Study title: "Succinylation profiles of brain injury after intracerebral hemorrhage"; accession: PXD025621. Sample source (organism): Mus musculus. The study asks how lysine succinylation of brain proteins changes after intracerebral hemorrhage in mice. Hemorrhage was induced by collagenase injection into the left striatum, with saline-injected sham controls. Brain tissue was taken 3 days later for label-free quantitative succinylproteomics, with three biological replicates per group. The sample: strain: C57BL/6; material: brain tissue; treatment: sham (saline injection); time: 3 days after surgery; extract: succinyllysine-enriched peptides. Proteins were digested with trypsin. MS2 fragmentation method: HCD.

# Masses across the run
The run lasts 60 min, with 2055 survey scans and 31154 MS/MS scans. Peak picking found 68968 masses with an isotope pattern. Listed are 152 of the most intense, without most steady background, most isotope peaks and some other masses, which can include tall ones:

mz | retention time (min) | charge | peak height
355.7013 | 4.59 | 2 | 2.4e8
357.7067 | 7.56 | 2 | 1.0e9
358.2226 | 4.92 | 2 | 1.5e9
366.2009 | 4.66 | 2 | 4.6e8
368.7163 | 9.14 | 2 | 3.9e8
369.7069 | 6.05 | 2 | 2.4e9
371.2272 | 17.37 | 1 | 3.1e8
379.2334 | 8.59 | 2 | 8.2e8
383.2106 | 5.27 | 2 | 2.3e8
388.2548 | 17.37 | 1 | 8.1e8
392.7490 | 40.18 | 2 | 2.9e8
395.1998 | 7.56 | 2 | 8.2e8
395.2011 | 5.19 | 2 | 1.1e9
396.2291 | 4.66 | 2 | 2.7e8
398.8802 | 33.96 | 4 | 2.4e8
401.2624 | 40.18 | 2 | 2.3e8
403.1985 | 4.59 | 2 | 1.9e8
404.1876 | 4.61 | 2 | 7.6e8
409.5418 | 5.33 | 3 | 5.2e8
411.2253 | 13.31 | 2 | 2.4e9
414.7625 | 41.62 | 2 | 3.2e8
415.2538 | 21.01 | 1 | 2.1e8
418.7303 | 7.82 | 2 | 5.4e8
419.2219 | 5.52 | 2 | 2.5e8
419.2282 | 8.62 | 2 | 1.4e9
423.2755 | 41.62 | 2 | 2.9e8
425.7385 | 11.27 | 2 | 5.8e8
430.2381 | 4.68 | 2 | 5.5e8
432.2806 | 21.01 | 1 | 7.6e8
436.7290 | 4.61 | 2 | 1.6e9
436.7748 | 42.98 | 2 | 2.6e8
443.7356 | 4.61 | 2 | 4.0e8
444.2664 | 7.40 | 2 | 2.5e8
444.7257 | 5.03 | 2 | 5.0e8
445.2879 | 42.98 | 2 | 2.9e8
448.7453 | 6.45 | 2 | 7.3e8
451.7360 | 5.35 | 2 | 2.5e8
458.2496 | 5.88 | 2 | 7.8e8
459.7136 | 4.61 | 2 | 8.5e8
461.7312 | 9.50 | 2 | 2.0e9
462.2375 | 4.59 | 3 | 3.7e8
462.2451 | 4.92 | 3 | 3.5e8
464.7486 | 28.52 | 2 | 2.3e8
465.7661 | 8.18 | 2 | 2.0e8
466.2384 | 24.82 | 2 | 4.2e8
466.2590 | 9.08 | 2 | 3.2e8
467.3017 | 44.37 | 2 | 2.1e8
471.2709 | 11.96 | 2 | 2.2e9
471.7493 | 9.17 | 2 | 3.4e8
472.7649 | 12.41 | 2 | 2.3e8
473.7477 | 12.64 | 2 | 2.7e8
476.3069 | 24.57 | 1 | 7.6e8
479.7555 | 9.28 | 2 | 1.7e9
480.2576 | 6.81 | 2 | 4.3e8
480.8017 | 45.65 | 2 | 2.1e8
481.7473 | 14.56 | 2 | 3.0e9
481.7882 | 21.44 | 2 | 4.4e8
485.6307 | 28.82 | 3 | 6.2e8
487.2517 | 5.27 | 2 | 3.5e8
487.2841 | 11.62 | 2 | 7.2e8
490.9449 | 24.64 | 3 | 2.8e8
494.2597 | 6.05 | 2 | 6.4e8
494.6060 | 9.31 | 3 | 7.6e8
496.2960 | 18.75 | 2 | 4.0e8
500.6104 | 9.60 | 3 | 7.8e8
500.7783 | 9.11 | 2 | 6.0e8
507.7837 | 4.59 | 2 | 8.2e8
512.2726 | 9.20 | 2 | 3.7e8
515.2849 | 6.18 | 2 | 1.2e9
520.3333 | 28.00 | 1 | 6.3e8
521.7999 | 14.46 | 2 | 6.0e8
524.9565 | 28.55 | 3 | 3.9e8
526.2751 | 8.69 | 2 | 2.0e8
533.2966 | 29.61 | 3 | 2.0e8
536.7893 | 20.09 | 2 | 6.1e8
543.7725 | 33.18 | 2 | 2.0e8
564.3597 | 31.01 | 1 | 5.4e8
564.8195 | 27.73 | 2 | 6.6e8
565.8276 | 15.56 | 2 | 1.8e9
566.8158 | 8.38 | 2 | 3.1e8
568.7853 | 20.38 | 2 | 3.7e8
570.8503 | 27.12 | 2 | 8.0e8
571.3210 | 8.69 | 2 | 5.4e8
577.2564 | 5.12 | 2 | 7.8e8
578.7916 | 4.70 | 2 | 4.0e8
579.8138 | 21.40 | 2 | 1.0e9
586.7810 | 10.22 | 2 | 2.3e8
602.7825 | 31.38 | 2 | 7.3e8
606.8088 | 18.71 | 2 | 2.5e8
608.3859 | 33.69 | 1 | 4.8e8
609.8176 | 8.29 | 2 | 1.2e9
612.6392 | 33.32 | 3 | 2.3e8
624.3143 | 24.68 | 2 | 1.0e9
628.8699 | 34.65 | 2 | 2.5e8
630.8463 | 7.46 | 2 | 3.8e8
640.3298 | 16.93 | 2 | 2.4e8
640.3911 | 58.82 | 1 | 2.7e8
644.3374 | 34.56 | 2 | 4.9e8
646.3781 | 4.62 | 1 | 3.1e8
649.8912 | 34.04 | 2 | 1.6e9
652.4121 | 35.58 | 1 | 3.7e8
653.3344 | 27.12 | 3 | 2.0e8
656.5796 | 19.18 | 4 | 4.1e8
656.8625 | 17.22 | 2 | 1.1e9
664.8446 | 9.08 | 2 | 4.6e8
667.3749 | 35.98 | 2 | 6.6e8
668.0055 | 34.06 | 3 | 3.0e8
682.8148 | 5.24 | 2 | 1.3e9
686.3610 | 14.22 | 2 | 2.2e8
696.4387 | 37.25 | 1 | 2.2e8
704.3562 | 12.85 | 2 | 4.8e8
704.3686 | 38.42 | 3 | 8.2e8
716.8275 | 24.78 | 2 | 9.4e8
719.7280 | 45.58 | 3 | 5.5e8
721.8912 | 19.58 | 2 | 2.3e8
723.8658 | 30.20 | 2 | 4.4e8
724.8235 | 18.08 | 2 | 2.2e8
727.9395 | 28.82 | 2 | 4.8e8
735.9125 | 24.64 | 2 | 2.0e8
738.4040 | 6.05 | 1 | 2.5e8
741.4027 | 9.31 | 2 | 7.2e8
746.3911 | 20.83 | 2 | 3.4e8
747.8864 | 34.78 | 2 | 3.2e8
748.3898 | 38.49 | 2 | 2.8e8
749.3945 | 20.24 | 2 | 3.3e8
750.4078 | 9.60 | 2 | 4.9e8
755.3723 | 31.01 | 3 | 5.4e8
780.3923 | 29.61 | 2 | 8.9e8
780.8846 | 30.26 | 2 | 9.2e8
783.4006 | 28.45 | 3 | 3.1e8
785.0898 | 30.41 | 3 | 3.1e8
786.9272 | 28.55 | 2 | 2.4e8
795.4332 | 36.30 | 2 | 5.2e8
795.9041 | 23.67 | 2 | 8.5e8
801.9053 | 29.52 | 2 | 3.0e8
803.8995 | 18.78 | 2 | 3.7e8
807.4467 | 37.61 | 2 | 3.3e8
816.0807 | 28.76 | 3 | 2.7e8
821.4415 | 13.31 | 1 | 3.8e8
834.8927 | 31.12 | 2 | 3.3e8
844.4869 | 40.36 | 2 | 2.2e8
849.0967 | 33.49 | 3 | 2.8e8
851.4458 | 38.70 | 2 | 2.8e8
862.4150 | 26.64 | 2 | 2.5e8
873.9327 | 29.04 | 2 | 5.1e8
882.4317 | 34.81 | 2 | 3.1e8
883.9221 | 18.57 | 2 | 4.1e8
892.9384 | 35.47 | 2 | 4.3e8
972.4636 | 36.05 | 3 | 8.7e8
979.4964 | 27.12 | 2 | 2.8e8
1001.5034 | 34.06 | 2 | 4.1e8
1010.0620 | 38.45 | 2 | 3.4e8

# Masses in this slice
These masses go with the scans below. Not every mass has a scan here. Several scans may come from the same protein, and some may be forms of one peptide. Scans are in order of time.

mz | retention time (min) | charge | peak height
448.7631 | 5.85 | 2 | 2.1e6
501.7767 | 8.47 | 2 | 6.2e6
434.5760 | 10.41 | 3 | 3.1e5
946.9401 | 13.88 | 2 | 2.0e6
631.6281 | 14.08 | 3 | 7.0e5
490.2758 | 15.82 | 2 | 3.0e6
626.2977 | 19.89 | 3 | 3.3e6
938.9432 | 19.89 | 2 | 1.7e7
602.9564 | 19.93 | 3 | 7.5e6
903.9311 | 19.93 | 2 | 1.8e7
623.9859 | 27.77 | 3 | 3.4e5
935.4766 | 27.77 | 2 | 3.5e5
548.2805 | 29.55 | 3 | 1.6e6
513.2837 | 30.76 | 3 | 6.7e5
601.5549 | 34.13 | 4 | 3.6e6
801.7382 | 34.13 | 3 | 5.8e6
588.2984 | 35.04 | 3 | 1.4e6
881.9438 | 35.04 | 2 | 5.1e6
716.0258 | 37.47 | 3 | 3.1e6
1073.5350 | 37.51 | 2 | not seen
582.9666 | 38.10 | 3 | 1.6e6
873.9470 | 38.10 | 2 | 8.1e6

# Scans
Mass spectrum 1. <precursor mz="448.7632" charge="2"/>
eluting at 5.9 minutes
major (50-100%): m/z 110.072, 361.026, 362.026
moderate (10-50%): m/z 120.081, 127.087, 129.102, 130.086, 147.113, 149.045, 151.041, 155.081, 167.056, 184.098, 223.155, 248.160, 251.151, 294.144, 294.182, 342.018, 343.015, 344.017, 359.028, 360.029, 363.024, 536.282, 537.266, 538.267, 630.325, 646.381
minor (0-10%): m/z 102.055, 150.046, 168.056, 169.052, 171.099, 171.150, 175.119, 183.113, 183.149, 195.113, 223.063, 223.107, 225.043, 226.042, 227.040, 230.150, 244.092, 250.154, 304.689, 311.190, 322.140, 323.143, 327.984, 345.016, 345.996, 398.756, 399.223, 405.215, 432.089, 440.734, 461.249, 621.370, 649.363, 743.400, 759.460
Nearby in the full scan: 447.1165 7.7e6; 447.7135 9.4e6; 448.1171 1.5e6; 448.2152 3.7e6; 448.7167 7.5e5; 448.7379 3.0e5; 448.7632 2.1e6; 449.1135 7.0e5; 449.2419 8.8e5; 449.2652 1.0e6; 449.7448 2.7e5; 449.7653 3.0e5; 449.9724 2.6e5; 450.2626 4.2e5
Possible peptides:
- HIK(+100.02)GITK	0.99
From: Alpha-aminoadipic semialdehyde synthase, mitochondrial (Aass, Q99K67)
What each peak is: immonium H 110.072 | y1-H2O 129.102 | y1 147.113 | y1-NH3 130.086 | a2 223.155 | b2 251.151 | y2 248.160 | y5 646.381 | b4 536.282 | internal-IK(+100.02)G 399.223 | b5 649.363 | y6 759.460 | y2-H2O 230.150 | b3-H2O 461.249 | a5 621.370

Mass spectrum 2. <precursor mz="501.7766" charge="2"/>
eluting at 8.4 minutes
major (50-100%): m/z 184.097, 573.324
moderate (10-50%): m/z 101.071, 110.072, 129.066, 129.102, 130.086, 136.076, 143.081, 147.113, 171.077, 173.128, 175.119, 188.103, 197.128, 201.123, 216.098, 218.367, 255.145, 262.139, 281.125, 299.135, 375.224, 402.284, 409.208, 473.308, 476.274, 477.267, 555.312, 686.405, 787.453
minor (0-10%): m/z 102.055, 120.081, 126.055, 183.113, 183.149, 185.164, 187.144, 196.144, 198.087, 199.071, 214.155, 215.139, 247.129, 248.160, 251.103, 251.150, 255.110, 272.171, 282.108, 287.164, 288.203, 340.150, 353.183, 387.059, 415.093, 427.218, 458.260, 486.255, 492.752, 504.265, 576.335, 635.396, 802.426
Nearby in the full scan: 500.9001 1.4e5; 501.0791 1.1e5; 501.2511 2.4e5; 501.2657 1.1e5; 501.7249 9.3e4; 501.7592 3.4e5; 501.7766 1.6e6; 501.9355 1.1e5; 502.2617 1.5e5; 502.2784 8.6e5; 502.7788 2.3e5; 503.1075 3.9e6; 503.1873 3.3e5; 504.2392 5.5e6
Possible peptides:
- NTTIPTK(+100.02)K	0.99
From: Stress-70 protein, mitochondrial (Hspa9, P38647)
What each peak is: y4 573.324 | b2 216.098 | y1-H2O 129.102 | b3-H2O 299.135 | a2 188.103 | y1 147.113 | y2 375.224 | y1-NH3 130.086 | internal-PTK(+100.02)-H2O 409.208 | y5 686.405 | y4-H2O 555.312 | y3 476.274 | y6 787.453 | b2-H2O 198.087 | internal-PTK(+100.02) 427.218 | b2-NH3 199.071 | y4++ 287.164 | y3-H2O 458.260

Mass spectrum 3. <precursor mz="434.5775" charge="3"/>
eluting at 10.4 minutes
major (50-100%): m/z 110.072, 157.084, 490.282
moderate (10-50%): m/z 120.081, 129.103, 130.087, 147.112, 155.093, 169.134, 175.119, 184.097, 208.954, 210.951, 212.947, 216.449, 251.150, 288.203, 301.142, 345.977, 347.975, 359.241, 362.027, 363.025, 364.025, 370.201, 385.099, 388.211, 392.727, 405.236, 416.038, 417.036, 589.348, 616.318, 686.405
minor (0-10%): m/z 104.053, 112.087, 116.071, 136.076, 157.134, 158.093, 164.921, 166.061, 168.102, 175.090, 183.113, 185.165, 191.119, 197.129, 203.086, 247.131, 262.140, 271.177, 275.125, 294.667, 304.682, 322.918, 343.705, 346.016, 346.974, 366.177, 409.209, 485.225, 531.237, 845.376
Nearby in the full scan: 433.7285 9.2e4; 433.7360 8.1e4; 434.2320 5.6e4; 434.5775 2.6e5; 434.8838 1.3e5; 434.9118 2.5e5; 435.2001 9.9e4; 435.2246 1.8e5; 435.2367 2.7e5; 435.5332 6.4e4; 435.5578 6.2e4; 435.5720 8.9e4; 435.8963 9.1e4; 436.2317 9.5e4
Possible peptides:
- LHHK(+100.02)PVMALR	0.90
From: Alpha-aminoadipic semialdehyde synthase, mitochondrial (Aass, Q99K67)
What each peak is: y4 490.282 | immonium H 110.072 | y1 175.119 | y3 359.241 | y6 686.405 | b3 388.211 | b2 251.150 | y5 589.348 | b4 616.318 | y2 288.203 | b3-H2O 370.201 | immonium M 104.053 | y2-NH3 271.177 | y6++ 343.705 | immonium R-NH3 112.087 | y1-NH3 158.093

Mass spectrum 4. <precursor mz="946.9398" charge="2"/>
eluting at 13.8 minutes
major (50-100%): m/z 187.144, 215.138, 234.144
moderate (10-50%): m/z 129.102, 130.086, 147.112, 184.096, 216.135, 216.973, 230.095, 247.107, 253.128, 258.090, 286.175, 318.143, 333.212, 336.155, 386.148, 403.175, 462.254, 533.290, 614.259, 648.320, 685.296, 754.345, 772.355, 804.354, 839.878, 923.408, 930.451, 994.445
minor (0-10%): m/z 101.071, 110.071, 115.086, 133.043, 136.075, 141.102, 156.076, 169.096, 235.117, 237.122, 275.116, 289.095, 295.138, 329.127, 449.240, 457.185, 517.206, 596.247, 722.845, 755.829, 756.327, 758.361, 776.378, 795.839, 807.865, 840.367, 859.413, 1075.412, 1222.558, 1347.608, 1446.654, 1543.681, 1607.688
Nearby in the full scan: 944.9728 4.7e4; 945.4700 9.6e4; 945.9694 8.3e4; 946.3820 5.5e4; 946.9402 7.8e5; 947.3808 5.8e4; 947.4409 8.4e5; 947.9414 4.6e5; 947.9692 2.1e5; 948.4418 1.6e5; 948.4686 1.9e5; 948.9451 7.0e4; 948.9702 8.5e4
Possible peptides:
- TIAPC(+57.02)QK(+100.02)AM(+15.99)QDAEVSK	0.99
From: Stress-70 protein, mitochondrial (Hspa9, P38647)
What each peak is: a2 187.144 | b2 215.138 | y2 234.144 | y13++ 804.354 | internal-PC(+57.02) 258.090 | y3 333.212 | y1-H2O 129.102 | y1 147.112 | internal-PC(+57.02)Q 386.148 | y13-CH4SO++ 772.355 | y5 533.290 | y9 994.445 | b3 286.175 | internal-PC(+57.02)QK(+100.02) 614.259 | internal-PC(+57.02)-CO 230.095 | y2-H2O 216.135 | internal-PC(+57.02)QK(+100.02)A 685.296 | y9-CH4SO 930.451 | y4 462.254 | y8 923.408 | y14++ 839.878 | y6 648.320 | y1-NH3 130.086 | y7 776.378 | internal-AP-CO 141.102 | y8-CH4SO 859.413 | y10 1222.558 | immonium C(cam) 133.043 | y12++ isotope 756.327 | internal-AP 169.096 | internal-APC(+57.02) 329.127 | y12-CH4SO 1446.654 | internal-C(+57.02)QK(+100.02) 517.206 | y13-NH3++ 795.839 | y12++ 755.829 | internal-APC(+57.02)Q 457.185 | y7-H2O 758.361 | immonium Q 101.071 | y13 1607.688 | internal-C(+57.02)Q 289.095

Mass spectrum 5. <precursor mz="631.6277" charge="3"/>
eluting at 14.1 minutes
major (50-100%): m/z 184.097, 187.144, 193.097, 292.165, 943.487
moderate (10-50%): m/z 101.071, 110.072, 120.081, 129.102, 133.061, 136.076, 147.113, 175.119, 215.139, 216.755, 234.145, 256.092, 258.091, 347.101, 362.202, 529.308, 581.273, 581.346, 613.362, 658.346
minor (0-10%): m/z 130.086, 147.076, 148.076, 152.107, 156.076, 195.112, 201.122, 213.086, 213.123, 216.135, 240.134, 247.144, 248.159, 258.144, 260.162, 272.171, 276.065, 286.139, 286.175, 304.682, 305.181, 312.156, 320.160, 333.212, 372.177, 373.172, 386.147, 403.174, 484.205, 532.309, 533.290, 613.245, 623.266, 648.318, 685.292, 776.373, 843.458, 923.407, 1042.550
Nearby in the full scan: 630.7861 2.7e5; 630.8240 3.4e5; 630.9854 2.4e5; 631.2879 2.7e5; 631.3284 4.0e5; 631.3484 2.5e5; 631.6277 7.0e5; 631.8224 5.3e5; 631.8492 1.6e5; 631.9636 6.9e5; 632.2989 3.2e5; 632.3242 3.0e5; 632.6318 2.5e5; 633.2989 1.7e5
Same neutral mass as scan 4, in a different charge state and at about the same time. Recurring here: scan 4's b3, y1, y2, y3, y5, y6, y7 and y8.
Possible peptides:
- TIAPC(+57.02)QK(+100.02)AM(+15.99)QDAEVSK	0.99
From: Stress-70 protein, mitochondrial (Hspa9, P38647)
What each peak is: a2 187.144 | b2 215.139 | y1-H2O 129.102 | y2 234.145 | y1 147.113 | immonium Q 101.071 | y3 333.212 | y7 776.373 | y6 648.318 | y1-NH3 130.086 | y5 533.290 | b3 286.175 | internal-PC(+57.02)Q 386.147 | internal-PC(+57.02)QK(+100.02)A 685.292 | y5-H2O++ 258.144 | y8 923.407 | y2-H2O 216.135

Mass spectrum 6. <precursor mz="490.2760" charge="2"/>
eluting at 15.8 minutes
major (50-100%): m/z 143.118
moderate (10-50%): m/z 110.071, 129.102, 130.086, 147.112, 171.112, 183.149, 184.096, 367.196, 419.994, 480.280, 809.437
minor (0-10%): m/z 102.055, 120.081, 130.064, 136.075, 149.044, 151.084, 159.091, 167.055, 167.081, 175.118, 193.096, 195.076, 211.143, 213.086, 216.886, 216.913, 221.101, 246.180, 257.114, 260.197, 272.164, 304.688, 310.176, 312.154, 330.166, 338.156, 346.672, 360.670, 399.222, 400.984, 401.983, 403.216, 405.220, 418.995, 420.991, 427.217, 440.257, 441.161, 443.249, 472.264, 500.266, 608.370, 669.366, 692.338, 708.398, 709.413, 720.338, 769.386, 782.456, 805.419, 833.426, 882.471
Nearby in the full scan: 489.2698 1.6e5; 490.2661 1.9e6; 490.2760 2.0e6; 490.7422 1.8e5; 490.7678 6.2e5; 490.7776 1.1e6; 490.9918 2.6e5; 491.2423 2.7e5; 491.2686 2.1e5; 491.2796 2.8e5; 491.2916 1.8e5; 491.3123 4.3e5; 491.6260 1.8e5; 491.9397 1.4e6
Possible peptides:
- GITK(+100.02)LGYK	0.99
From: Alpha-aminoadipic semialdehyde synthase, mitochondrial (Aass, Q99K67)
What each peak is: a2 143.118 | y1 147.112 | y6 809.437 | y4 480.280 | y1-NH3 130.086 | y1-H2O 129.102 | y3 367.196 | b2 171.112 | internal-TK(+100.02) 330.166 | immonium Y 136.075 | y2 310.176 | y5 708.398 | internal-TK(+100.02)-H2O 312.154 | internal-ITK(+100.02) 443.249 | b4 500.266 | y6++ 405.220 | internal-K(+100.02)LG 399.222

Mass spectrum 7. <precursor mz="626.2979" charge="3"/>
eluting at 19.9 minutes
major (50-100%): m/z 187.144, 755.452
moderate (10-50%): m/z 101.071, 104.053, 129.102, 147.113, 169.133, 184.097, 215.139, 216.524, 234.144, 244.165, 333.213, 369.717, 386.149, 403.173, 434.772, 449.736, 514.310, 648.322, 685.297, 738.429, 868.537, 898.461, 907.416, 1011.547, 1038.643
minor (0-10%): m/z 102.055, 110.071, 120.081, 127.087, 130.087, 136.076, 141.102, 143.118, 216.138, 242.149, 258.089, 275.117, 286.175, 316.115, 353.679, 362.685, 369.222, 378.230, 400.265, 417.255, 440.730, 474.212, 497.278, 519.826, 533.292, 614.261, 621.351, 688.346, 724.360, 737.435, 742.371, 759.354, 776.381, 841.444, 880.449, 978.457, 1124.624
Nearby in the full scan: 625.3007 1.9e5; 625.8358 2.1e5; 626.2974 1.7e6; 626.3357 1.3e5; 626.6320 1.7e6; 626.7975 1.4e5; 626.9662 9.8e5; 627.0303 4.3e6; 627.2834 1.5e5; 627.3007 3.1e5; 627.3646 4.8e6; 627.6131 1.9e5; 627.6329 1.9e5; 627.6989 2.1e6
Compared with scan 5, the neutral mass is about 15.99 Da lighter. Shared peaks include scan 5's b2, b3, y1, y2, y3, y5, y6 and y7. Moved by the same mass: that scan's y8 to 907.416.
Possible peptides:
- TIAPC(+57.02)QK(+100.02)AMQDAEVSK	0.99
From: Stress-70 protein, mitochondrial (Hspa9, P38647)
What each peak is: a2 187.144 | b2 215.139 | y2 234.144 | immonium Q 101.071 | y1-H2O 129.102 | internal-PC(+57.02)QK(+100.02)A 685.297 | y8 907.416 | immonium M 104.053 | internal-PC(+57.02)Q 386.149 | y3 333.213 | y1 147.113 | y6 648.322 | y7 776.381 | internal-PC(+57.02)QK(+100.02) 614.261 | y5 533.292 | b3 286.175 | y7-NH3 759.354 | y9 978.457 | y1-NH3 130.087 | internal-DAE 316.115 | immonium E 102.055

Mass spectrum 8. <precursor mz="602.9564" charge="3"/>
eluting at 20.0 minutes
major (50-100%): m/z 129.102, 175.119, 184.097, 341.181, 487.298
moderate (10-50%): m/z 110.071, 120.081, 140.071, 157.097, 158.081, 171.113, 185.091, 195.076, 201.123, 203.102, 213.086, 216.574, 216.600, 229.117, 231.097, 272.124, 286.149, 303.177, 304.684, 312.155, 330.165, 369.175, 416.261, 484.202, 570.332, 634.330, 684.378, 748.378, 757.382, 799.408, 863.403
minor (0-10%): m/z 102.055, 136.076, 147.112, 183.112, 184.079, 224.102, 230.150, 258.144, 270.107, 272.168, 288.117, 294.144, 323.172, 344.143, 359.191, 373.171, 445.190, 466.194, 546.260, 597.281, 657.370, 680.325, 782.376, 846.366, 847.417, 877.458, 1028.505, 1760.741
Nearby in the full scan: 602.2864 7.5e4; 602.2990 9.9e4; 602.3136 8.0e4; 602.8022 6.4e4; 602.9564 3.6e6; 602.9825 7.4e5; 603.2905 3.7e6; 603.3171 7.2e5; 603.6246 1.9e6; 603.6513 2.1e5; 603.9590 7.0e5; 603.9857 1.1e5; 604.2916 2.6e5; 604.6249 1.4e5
Possible peptides:
- ETGVDLTK(+100.02)DNM(+15.99)ALQR	0.99
From: Stress-70 protein, mitochondrial (Hspa9, P38647)
What each peak is: y1 175.119 | y4 487.298 | y2 303.177 | y3 416.261 | y7-CH4SO 799.408 | y7 863.403 | b4-H2O 369.175 | b2-H2O 213.086 | internal-GVD 272.124 | y6-CH4SO 684.378 | b5-H2O 484.202 | y6 748.378 | a2 203.102 | internal-DLT 330.165 | b2 231.097 | internal-DLT-H2O 312.155 | y2-NH3 286.149 | y5 634.330 | y5-CH4SO 570.332 | internal-TGVD 373.171 | a1 102.055 | internal-TK(+100.02)D 445.190 | b3-H2O 270.107 | internal-TGV 258.144 | parent-NH3+++ 597.281 | b3 288.117 | y8++ 546.260

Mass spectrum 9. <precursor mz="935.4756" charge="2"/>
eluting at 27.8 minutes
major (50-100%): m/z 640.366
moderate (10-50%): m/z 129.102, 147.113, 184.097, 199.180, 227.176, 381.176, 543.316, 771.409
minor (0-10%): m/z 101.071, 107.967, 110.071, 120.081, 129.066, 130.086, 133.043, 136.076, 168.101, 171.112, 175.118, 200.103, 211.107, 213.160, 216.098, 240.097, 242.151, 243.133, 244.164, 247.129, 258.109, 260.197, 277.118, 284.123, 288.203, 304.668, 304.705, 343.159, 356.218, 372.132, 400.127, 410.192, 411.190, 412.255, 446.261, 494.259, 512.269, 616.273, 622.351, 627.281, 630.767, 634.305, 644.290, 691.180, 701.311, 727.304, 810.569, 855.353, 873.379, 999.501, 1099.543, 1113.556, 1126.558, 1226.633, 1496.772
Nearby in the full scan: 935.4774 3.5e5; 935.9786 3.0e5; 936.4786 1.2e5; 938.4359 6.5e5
Possible peptides:
- IIEQC(+57.02)LNK(+100.02)MPPGEIK	0.99
From: NADH dehydrogenase [ubiquinone] iron-sulfur protein 2, mitochondrial (Ndufs2, Q91WD5)
What each peak is: y6 640.366 | a2 199.180 | b2 227.176 | y7 771.409 | y5 543.316 | y1 147.113 | internal-PPGE 381.176 | y1-H2O 129.102 | y2 260.197 | y6-H2O 622.351 | immonium C(cam) 133.043 | b3 356.218 | internal-PPGEI 494.259 | y9 1113.556 | internal-EQ 258.109 | immonium Q 101.071 | internal-NK(+100.02) 343.159 | y10 1226.633 | y1-NH3 130.086 | internal-EQ-H2O 240.097 | internal-PGE 284.123 | b8 1099.543 | internal-IE 243.133 | internal-C(+57.02)LNK(+100.02) 616.273 | b5-NH3 627.281 | y4 446.261

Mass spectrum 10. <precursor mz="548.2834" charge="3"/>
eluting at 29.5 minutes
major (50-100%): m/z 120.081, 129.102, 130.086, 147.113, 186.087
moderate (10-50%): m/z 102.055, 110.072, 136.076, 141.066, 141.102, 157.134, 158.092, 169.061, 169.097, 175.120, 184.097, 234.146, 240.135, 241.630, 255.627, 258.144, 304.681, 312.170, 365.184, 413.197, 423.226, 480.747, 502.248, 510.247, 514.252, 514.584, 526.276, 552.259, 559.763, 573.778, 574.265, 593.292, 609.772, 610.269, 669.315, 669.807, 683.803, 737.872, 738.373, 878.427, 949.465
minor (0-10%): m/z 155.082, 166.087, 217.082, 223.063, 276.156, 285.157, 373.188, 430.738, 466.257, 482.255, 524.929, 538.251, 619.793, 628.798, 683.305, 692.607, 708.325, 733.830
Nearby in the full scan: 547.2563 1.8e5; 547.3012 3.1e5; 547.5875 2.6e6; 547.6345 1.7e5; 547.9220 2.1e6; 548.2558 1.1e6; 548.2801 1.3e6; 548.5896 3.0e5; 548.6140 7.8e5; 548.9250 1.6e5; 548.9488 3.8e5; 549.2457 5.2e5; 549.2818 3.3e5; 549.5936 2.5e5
Possible peptides:
- APGFAHLAGLDK(+100.02)MSK	0.90
From: NADH dehydrogenase [ubiquinone] iron-sulfur protein 2, mitochondrial (Ndufs2, Q91WD5)
What each peak is: y1-H2O 129.102 | y1 147.113 | y1-NH3 130.086 | immonium F 120.081 | immonium H 110.072 | a2 141.102 | internal-PGFAH 510.247 | y8 949.465 | y2 234.146 | y7 878.427 | y13++ isotope 738.373 | internal-GLDK(+100.02) 514.252 | b2 169.097 | y4 593.292 | y13++ 737.872 | y3 365.184 | y5 708.325 | b4 373.188

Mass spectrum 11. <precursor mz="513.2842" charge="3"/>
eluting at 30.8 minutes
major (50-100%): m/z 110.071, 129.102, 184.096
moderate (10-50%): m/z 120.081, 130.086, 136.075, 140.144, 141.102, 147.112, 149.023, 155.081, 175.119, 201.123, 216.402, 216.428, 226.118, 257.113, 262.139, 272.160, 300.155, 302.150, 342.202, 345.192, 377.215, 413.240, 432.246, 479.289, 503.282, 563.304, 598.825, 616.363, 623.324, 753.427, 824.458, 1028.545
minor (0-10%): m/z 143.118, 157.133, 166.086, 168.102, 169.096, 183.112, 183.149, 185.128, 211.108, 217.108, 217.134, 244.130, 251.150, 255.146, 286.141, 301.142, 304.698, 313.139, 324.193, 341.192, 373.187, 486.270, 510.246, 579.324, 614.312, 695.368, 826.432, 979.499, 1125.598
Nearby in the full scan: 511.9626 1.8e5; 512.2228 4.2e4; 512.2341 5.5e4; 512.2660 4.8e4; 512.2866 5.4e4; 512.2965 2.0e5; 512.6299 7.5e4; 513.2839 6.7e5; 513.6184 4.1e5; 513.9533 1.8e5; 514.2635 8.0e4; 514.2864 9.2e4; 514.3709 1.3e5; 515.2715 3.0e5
Possible peptides:
- IK(+100.02)APGFAHLAGLDK	0.99
From: NADH dehydrogenase [ubiquinone] iron-sulfur protein 2, mitochondrial (Ndufs2, Q91WD5)
What each peak is: immonium H 110.071 | y1-H2O 129.102 | y11++ 563.304 | immonium F 120.081 | y1 147.112 | b2 342.202 | y1-NH3 130.086 | internal-K(+100.02)A-CO 272.160 | y2 262.139 | y5 503.282 | internal-AP-CO 141.102 | y7 753.427 | internal-PG 155.081 | internal-APG 226.118 | y6 616.363 | y12++ 598.825 | internal-PGF 302.150 | y4 432.246 | b3 413.240 | y10 1028.545 | y8 824.458 | internal-K(+100.02)A 300.155 | y7++ 377.215 | internal-PGFAHL 623.324 | internal-HL 251.150 | y11 1125.598 | internal-APGF 373.187 | y9++ 486.270 | internal-AP 169.096 | internal-PGFAH 510.246 | y2-H2O 244.130 | b2-H2O 324.193 | internal-LA 185.128 | internal-LA-CO 157.133 | internal-GLD 286.141

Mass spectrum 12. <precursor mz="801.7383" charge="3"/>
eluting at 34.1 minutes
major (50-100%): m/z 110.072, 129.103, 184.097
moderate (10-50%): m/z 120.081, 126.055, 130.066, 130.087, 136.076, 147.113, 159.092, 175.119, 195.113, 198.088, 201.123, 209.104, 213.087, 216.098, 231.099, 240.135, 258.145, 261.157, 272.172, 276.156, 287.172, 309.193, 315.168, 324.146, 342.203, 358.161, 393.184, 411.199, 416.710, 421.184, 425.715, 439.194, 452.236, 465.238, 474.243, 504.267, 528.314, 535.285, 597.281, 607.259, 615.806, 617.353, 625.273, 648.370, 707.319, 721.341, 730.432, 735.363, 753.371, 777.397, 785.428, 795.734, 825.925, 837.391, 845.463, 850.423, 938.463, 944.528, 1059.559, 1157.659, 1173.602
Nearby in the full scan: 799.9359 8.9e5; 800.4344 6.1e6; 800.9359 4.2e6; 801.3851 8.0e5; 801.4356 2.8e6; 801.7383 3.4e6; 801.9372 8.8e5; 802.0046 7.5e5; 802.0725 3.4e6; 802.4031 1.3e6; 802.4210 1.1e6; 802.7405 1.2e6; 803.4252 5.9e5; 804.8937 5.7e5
Possible peptides:
- ETAHWKPPPWNDVDILK(+100.02)EK	0.99
From: NADH dehydrogenase [ubiquinone] iron-sulfur protein 2, mitochondrial (Ndufs2, Q91WD5)
What each peak is: immonium H 110.072 | y1-H2O 129.103 | b4 439.194 | y3 504.267 | y13++ 825.925 | b4-H2O 421.184 | y1 147.113 | y12++ 777.397 | y6 845.463 | y2-H2O 258.145 | b5 625.273 | y4 617.353 | b7-H2O++ 416.710 | b8-H2O++ 465.238 | y1-NH3 130.087 | y2 276.156 | b8++ 474.243 | a4 411.199 | b2-H2O 213.087 | internal-AH 209.104 | internal-HW 324.146 | b7++ 425.715 | b5-H2O 607.259 | immonium W 159.092 | y9 1173.602 | internal-PP 195.113 | y5 730.432 | y7 944.528 | b12-H2O++ 721.341 | y8 1059.559 | b6 753.371 | a5 597.281 | b14++ 837.391 | internal-LK(+100.02) 342.203 | parent-H2O+++ 795.734 | internal-PPPWND 707.319 | internal-K(+100.02)E 358.161 | b10++ 615.806 | b6-H2O 735.363 | b7 850.423 | b2 231.099

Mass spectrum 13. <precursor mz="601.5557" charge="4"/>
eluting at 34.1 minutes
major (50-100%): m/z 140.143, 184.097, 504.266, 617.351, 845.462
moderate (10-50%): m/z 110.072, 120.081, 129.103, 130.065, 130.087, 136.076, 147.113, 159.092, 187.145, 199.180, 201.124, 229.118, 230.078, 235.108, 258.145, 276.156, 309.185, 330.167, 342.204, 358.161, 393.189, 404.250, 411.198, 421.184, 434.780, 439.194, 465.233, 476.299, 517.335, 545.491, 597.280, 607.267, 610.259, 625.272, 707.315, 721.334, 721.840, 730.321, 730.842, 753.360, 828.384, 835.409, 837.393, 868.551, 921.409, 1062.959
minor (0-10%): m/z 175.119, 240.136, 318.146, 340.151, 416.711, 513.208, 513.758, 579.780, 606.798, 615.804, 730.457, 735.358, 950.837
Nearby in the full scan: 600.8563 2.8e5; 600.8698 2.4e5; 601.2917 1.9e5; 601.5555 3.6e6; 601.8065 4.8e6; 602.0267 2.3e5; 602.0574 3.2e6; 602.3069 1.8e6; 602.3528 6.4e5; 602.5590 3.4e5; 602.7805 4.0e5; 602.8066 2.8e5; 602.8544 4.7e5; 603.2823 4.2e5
Same neutral mass as scan 12, in a different charge state and at about the same time. The peaks in common include scan 12's b6, b10++, b14++, y1, y2, y3, y4 and y6.
Possible peptides:
- ETAHWKPPPWNDVDILK(+100.02)EK	0.99
From: NADH dehydrogenase [ubiquinone] iron-sulfur protein 2, mitochondrial (Ndufs2, Q91WD5)
What each peak is: y3 504.266 | y4 617.351 | y6 845.462 | immonium H 110.072 | internal-DI-CO 201.124 | y1-H2O 129.103 | internal-PPPWND 707.315 | y2 276.156 | y2-H2O 258.145 | b4-H2O 421.184 | b4 439.194 | b14++ 837.393 | internal-LK(+100.02) 342.204 | internal-K(+100.02)E 358.161 | b5 625.272 | b12-H2O++ isotope 721.840 | b12-H2O++ 721.334 | y1 147.113 | a4 411.198 | immonium W 159.092 | b14-H2O++ 828.384 | b5-H2O 607.267 | internal-DI 229.118 | y1-NH3 130.087 | b8-H2O++ 465.233 | internal-PPWND 610.259 | internal-ND 230.078 | b6 753.360 | internal-K(+100.02)E-CO 330.167 | a5 597.280 | b10++ 615.804 | internal-K(+100.02)E-H2O 340.151 | internal-PWND 513.208 | b10-H2O++ 606.798 | b9-H2O++ 513.758 | b7-H2O++ 416.711 | b6-H2O 735.358

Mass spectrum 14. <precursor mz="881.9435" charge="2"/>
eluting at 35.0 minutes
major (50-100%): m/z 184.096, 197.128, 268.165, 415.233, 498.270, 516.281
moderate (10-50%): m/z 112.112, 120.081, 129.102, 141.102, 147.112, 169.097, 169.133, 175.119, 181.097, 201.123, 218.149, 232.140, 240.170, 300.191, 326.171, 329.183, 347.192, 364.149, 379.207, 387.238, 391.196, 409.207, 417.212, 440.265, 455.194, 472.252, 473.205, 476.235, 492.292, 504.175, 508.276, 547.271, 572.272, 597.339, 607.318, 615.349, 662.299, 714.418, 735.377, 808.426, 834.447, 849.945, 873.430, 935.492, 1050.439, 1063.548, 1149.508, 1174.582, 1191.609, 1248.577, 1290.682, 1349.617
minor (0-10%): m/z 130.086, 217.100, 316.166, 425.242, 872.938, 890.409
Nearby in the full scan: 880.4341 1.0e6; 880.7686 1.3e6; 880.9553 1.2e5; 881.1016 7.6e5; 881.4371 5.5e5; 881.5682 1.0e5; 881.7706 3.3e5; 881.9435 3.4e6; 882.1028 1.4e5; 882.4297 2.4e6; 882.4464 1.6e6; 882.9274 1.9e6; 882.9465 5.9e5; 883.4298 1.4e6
Possible peptides:
- M(+15.99)PK(+100.02)VQQTVQDLFGR	0.99
From: Stress-70 protein, mitochondrial (Hspa9, P38647)
What each peak is: y10 1191.609 | b3 473.205 | b3-CH4SO 409.207 | y4 492.292 | y11 1290.682 | y2 232.140 | y8 935.492 | immonium F 120.081 | y9 1063.548 | y3 379.207 | y6 735.377 | parent-CH4SO++ 849.945 | y1 175.119 | y7 834.447 | b3-H2O 455.194 | b4 572.272 | b4-CH4SO 508.276 | y5 607.318 | y10-NH3 1174.582 | internal-QTV 329.183 | y13++ 808.426 | parent-NH3++ 873.430 | b2-CH4SO 181.097 | a2 217.100 | internal-PK(+100.02)V 425.242 | parent-H2O++ 872.938

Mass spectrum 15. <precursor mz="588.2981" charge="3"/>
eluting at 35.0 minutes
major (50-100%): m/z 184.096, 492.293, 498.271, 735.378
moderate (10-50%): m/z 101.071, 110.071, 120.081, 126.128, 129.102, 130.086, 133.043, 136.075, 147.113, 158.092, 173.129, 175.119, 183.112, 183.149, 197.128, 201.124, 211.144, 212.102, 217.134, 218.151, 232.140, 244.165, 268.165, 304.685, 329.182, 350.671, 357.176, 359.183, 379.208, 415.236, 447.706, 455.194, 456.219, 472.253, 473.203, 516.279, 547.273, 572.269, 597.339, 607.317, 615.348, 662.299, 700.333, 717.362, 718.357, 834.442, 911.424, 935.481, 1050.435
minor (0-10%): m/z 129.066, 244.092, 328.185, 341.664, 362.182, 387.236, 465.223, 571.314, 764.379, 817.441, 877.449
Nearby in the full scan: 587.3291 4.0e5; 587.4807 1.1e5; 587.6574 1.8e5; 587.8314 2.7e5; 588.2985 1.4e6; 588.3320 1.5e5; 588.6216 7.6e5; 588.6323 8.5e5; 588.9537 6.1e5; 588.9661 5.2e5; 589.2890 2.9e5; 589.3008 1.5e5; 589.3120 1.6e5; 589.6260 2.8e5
Same neutral mass as scan 14, in a different charge state and at about the same time. Recurring here: scan 14's y1, y2, y3, y4, y5, y6, y7 and y8.
Possible peptides:
- M(+15.99)PK(+100.02)VQQTVQDLFGR	0.99
From: Stress-70 protein, mitochondrial (Hspa9, P38647)
What each peak is: y6 735.378 | y4 492.293 | immonium F 120.081 | y5 607.317 | immonium Q 101.071 | y3 379.208 | b4 572.269 | y1 175.119 | y2 232.140 | b5 700.333 | y7 834.442 | y6-NH3 718.357 | b7-H2O++ 456.219 | internal-TV 201.124 | y6-H2O++ 359.183 | b3 473.203 | y6-H2O 717.362 | y8 935.481 | b7-H2O 911.424 | internal-TV-CO 173.129 | internal-QDL 357.176 | b5++ 350.671 | internal-QTV 329.182 | y1-NH3 158.092 | internal-TV-H2O 183.112 | b3-H2O 455.194 | y3-NH3 362.182 | internal-QD 244.092 | b7++ 465.223 | b5-H2O++ 341.664 | internal-K(+100.02)V 328.185

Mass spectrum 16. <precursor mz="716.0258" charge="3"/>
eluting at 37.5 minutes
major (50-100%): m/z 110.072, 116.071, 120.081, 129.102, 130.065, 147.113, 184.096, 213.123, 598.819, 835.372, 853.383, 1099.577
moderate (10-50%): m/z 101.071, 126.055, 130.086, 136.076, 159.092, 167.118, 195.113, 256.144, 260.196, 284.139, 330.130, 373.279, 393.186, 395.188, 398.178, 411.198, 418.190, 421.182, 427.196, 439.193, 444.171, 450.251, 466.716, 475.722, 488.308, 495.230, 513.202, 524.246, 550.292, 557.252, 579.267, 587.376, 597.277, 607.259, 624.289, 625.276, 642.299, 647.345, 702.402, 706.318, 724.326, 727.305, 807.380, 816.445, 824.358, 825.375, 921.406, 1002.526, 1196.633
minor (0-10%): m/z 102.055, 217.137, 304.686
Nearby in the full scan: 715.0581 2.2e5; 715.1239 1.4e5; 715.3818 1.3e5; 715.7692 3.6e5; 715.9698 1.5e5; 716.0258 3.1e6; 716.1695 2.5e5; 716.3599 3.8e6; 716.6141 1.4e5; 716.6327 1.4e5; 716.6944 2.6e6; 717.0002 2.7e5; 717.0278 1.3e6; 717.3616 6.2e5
Against scan 12, this peptide measures about 257.14 Da lighter. Shared peaks include that scan's b4, b5 and y1.
Possible peptides:
- ETAHWK(+100.02)PPPWNDVDILK	0.99
From: NADH dehydrogenase [ubiquinone] iron-sulfur protein 2, mitochondrial (Ndufs2, Q91WD5)
What each peak is: b6 853.383 | y1-H2O 129.102 | b6-H2O 835.372 | y10++ 598.819 | y9 1099.577 | y1 147.113 | immonium H 110.072 | b5 625.276 | b7++ 475.722 | y7 816.445 | b4 439.193 | y2 260.196 | immonium W 159.092 | b6++ 427.196 | b6-H2O++ 418.190 | y11++ 647.345 | internal-PP-CO 167.118 | y1-NH3 130.086 | y8 1002.526 | b4-H2O 421.182 | internal-NDVD 444.171 | y5 587.376 | internal-PWNDVD 727.305 | y4 488.308 | y3 373.279 | b7-H2O++ 466.716 | y10 1196.633 | b5-H2O 607.259 | internal-PW-CO 256.144 | a5 597.277 | internal-PW 284.139 | y6 702.402 | internal-PP 195.113 | y9++ 550.292 | a4 411.198 | b8++ 524.246 | internal-DVD 330.130 | a1 102.055

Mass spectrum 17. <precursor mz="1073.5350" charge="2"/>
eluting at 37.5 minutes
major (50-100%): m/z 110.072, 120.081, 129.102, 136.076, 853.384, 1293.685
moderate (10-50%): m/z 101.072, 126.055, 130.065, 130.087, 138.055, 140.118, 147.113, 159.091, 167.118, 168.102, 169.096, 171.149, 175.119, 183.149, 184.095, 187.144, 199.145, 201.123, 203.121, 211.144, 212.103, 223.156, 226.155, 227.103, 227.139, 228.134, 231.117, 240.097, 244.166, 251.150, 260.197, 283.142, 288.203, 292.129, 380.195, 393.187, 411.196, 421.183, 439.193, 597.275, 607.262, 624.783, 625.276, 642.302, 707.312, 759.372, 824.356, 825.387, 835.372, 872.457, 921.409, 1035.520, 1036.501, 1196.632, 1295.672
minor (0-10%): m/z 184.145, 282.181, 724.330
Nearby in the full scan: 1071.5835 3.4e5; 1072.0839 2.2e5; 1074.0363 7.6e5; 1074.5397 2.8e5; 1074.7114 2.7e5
Same neutral mass as scan 16, at another charge and at about the same time. Recurring here: that scan's b4, b5, b6, y1, y2 and y10.
Possible peptides:
- ETAHWK(+100.02)PPPWNDVDILK	0.90
From: NADH dehydrogenase [ubiquinone] iron-sulfur protein 2, mitochondrial (Ndufs2, Q91WD5)
What each peak is: immonium H 110.072 | y1-H2O 129.102 | b6 853.384 | y11 1293.685 | b5 625.276 | b4 439.193 | immonium W 159.091 | y1 147.113 | b6-H2O 835.372 | a5 597.275 | y2 260.197 | y10 1196.632 | b4-H2O 421.183 | a4 411.196 | internal-PPPWND 707.312 | y1-NH3 130.087 | a6 825.387 | b5-H2O 607.262

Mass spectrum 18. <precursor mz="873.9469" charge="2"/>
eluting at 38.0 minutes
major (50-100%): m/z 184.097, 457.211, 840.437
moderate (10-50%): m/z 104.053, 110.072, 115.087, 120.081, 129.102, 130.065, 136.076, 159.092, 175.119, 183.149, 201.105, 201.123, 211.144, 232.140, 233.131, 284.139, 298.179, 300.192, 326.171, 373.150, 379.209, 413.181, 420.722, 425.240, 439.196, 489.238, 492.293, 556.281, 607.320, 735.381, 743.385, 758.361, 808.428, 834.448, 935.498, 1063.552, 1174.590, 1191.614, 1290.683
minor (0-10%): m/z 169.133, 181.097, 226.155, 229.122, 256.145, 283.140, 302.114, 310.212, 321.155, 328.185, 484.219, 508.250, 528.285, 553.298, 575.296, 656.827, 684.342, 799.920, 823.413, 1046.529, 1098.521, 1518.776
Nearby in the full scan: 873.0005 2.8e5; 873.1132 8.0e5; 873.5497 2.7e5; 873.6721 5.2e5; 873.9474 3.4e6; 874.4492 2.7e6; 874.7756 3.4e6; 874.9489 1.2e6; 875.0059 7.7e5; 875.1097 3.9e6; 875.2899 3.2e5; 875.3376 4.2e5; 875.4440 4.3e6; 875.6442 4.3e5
Compared with scan 14, the neutral mass is about 15.99 Da lighter. Shared peaks include that scan's y5, y6, y7, y8, y9, y10, y11 and y13++. Shifted by that mass: scan 14's b3 to 457.211, b4 to 556.281.
Possible peptides:
- MPK(+100.02)VQQTVQDLFGR	0.99
From: Stress-70 protein, mitochondrial (Hspa9, P38647)
What each peak is: b3 457.211 | internal-PK(+100.02) 326.171 | internal-PK(+100.02)V 425.240 | y10 1191.614 | y4 492.293 | y11 1290.683 | b4 556.281 | y1 175.119 | y8 935.498 | internal-TV 201.123 | y2 232.140 | y13++ 808.428 | y9 1063.552 | immonium M 104.053 | y3 379.209 | y6 735.381 | immonium F 120.081 | internal-K(+100.02)V-CO 300.192 | y10-NH3 1174.590 | b3-H2O 439.196 | a2 201.105 | y7 834.448 | internal-PK(+100.02)-CO 298.179 | y5 607.320 | internal-PK(+100.02)VQ 553.298 | a4 528.285 | y13-NH3++ 799.920 | b5 684.342 | internal-K(+100.02)V 328.185 | y9-NH3 1046.529

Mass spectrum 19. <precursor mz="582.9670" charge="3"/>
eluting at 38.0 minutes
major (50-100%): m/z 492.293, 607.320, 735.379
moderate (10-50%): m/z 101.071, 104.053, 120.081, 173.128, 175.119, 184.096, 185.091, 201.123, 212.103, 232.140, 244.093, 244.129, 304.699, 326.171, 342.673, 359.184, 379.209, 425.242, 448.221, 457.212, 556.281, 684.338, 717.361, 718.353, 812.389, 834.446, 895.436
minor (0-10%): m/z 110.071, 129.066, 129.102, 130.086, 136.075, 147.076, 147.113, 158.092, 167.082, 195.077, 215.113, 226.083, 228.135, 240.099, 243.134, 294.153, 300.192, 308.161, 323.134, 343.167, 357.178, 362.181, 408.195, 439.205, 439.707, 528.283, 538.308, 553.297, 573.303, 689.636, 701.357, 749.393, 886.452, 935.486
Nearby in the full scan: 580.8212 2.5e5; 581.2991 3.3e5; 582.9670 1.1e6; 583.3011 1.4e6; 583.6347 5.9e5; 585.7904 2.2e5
The same neutral mass as scan 18, at another charge and at about the same time. Recurring here: scan 18's y1, y2, y3, y4, y5, y6, y7 and y8.
Possible peptides:
- MPK(+100.02)VQQTVQDLFGR	0.99
From: Stress-70 protein, mitochondrial (Hspa9, P38647)
What each peak is: y6 735.379 | y4 492.293 | y5 607.320 | immonium F 120.081 | b4 556.281 | y3 379.209 | immonium Q 101.071 | b5 684.338 | b3 457.212 | y6-NH3 718.353 | immonium M 104.053 | y2 232.140 | y1 175.119 | b7-H2O++ 448.221 | y7 834.446 | internal-PK(+100.02) 326.171 | internal-PK(+100.02)V 425.242 | internal-TV-CO 173.128 | internal-TV 201.123 | b7-H2O 895.436 | internal-QD 244.093 | y6-H2O 717.361 | y6-H2O++ 359.184 | b5++ 342.673 | internal-PK(+100.02)VQ 553.297 | y1-NH3 158.092 | y2-NH3 215.113 | y3-NH3 362.181 | internal-QDL 357.178 | y8 935.486 | internal-VQ 228.135 | a4 528.283 | b3-H2O 439.205

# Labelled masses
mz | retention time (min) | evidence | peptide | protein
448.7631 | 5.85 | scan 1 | HIK(+100.02)GITK | Aass
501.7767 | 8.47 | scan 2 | NTTIPTK(+100.02)K | Hspa9
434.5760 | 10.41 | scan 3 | LHHK(+100.02)PVMALR | Aass
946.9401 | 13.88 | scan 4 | TIAPC(+57.02)QK(+100.02)AM(+15.99)QDAEVSK | Hspa9
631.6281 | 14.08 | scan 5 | TIAPC(+57.02)QK(+100.02)AM(+15.99)QDAEVSK | Hspa9
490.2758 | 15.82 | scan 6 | GITK(+100.02)LGYK | Aass
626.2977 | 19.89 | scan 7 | TIAPC(+57.02)QK(+100.02)AMQDAEVSK | Hspa9
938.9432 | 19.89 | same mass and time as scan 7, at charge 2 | TIAPC(+57.02)QK(+100.02)AMQDAEVSK | Hspa9
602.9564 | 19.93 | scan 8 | ETGVDLTK(+100.02)DNM(+15.99)ALQR | Hspa9
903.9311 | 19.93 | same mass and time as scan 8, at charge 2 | ETGVDLTK(+100.02)DNM(+15.99)ALQR | Hspa9
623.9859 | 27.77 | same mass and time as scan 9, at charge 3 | IIEQC(+57.02)LNK(+100.02)MPPGEIK | Ndufs2
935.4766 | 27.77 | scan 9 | IIEQC(+57.02)LNK(+100.02)MPPGEIK | Ndufs2
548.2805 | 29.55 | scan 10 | APGFAHLAGLDK(+100.02)MSK | Ndufs2
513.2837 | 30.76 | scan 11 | IK(+100.02)APGFAHLAGLDK | Ndufs2
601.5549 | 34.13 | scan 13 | ETAHWKPPPWNDVDILK(+100.02)EK | Ndufs2
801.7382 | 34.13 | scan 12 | ETAHWKPPPWNDVDILK(+100.02)EK | Ndufs2
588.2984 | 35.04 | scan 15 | M(+15.99)PK(+100.02)VQQTVQDLFGR | Hspa9
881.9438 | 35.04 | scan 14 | M(+15.99)PK(+100.02)VQQTVQDLFGR | Hspa9
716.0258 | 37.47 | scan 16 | ETAHWK(+100.02)PPPWNDVDILK | Ndufs2
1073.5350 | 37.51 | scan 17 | ETAHWK(+100.02)PPPWNDVDILK | Ndufs2
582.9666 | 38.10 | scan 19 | MPK(+100.02)VQQTVQDLFGR | Hspa9
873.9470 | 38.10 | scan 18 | MPK(+100.02)VQQTVQDLFGR | Hspa9

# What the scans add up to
- Scans 1, 3 and 6: 3 peptides of Alpha-aminoadipic semialdehyde synthase, mitochondrial (Aass, Q99K67). These scans cover residues 20-29 and 46-56 of its 926 residues.
- Scans 2, 4, 5, 7, 8, 14, 15, 18 and 19: 4 peptides of Stress-70 protein, mitochondrial (Hspa9, P38647). These scans cover residues 293-307, 362-377, 392-405 and 461-468 of its 679 residues.
- Scans 9, 10, 11, 12, 13, 16 and 17: 5 peptides of NADH dehydrogenase [ubiquinone] iron-sulfur protein 2, mitochondrial (Ndufs2, Q91WD5). These scans cover residues 57-75, 343-357 and 424-440 of its 463 residues.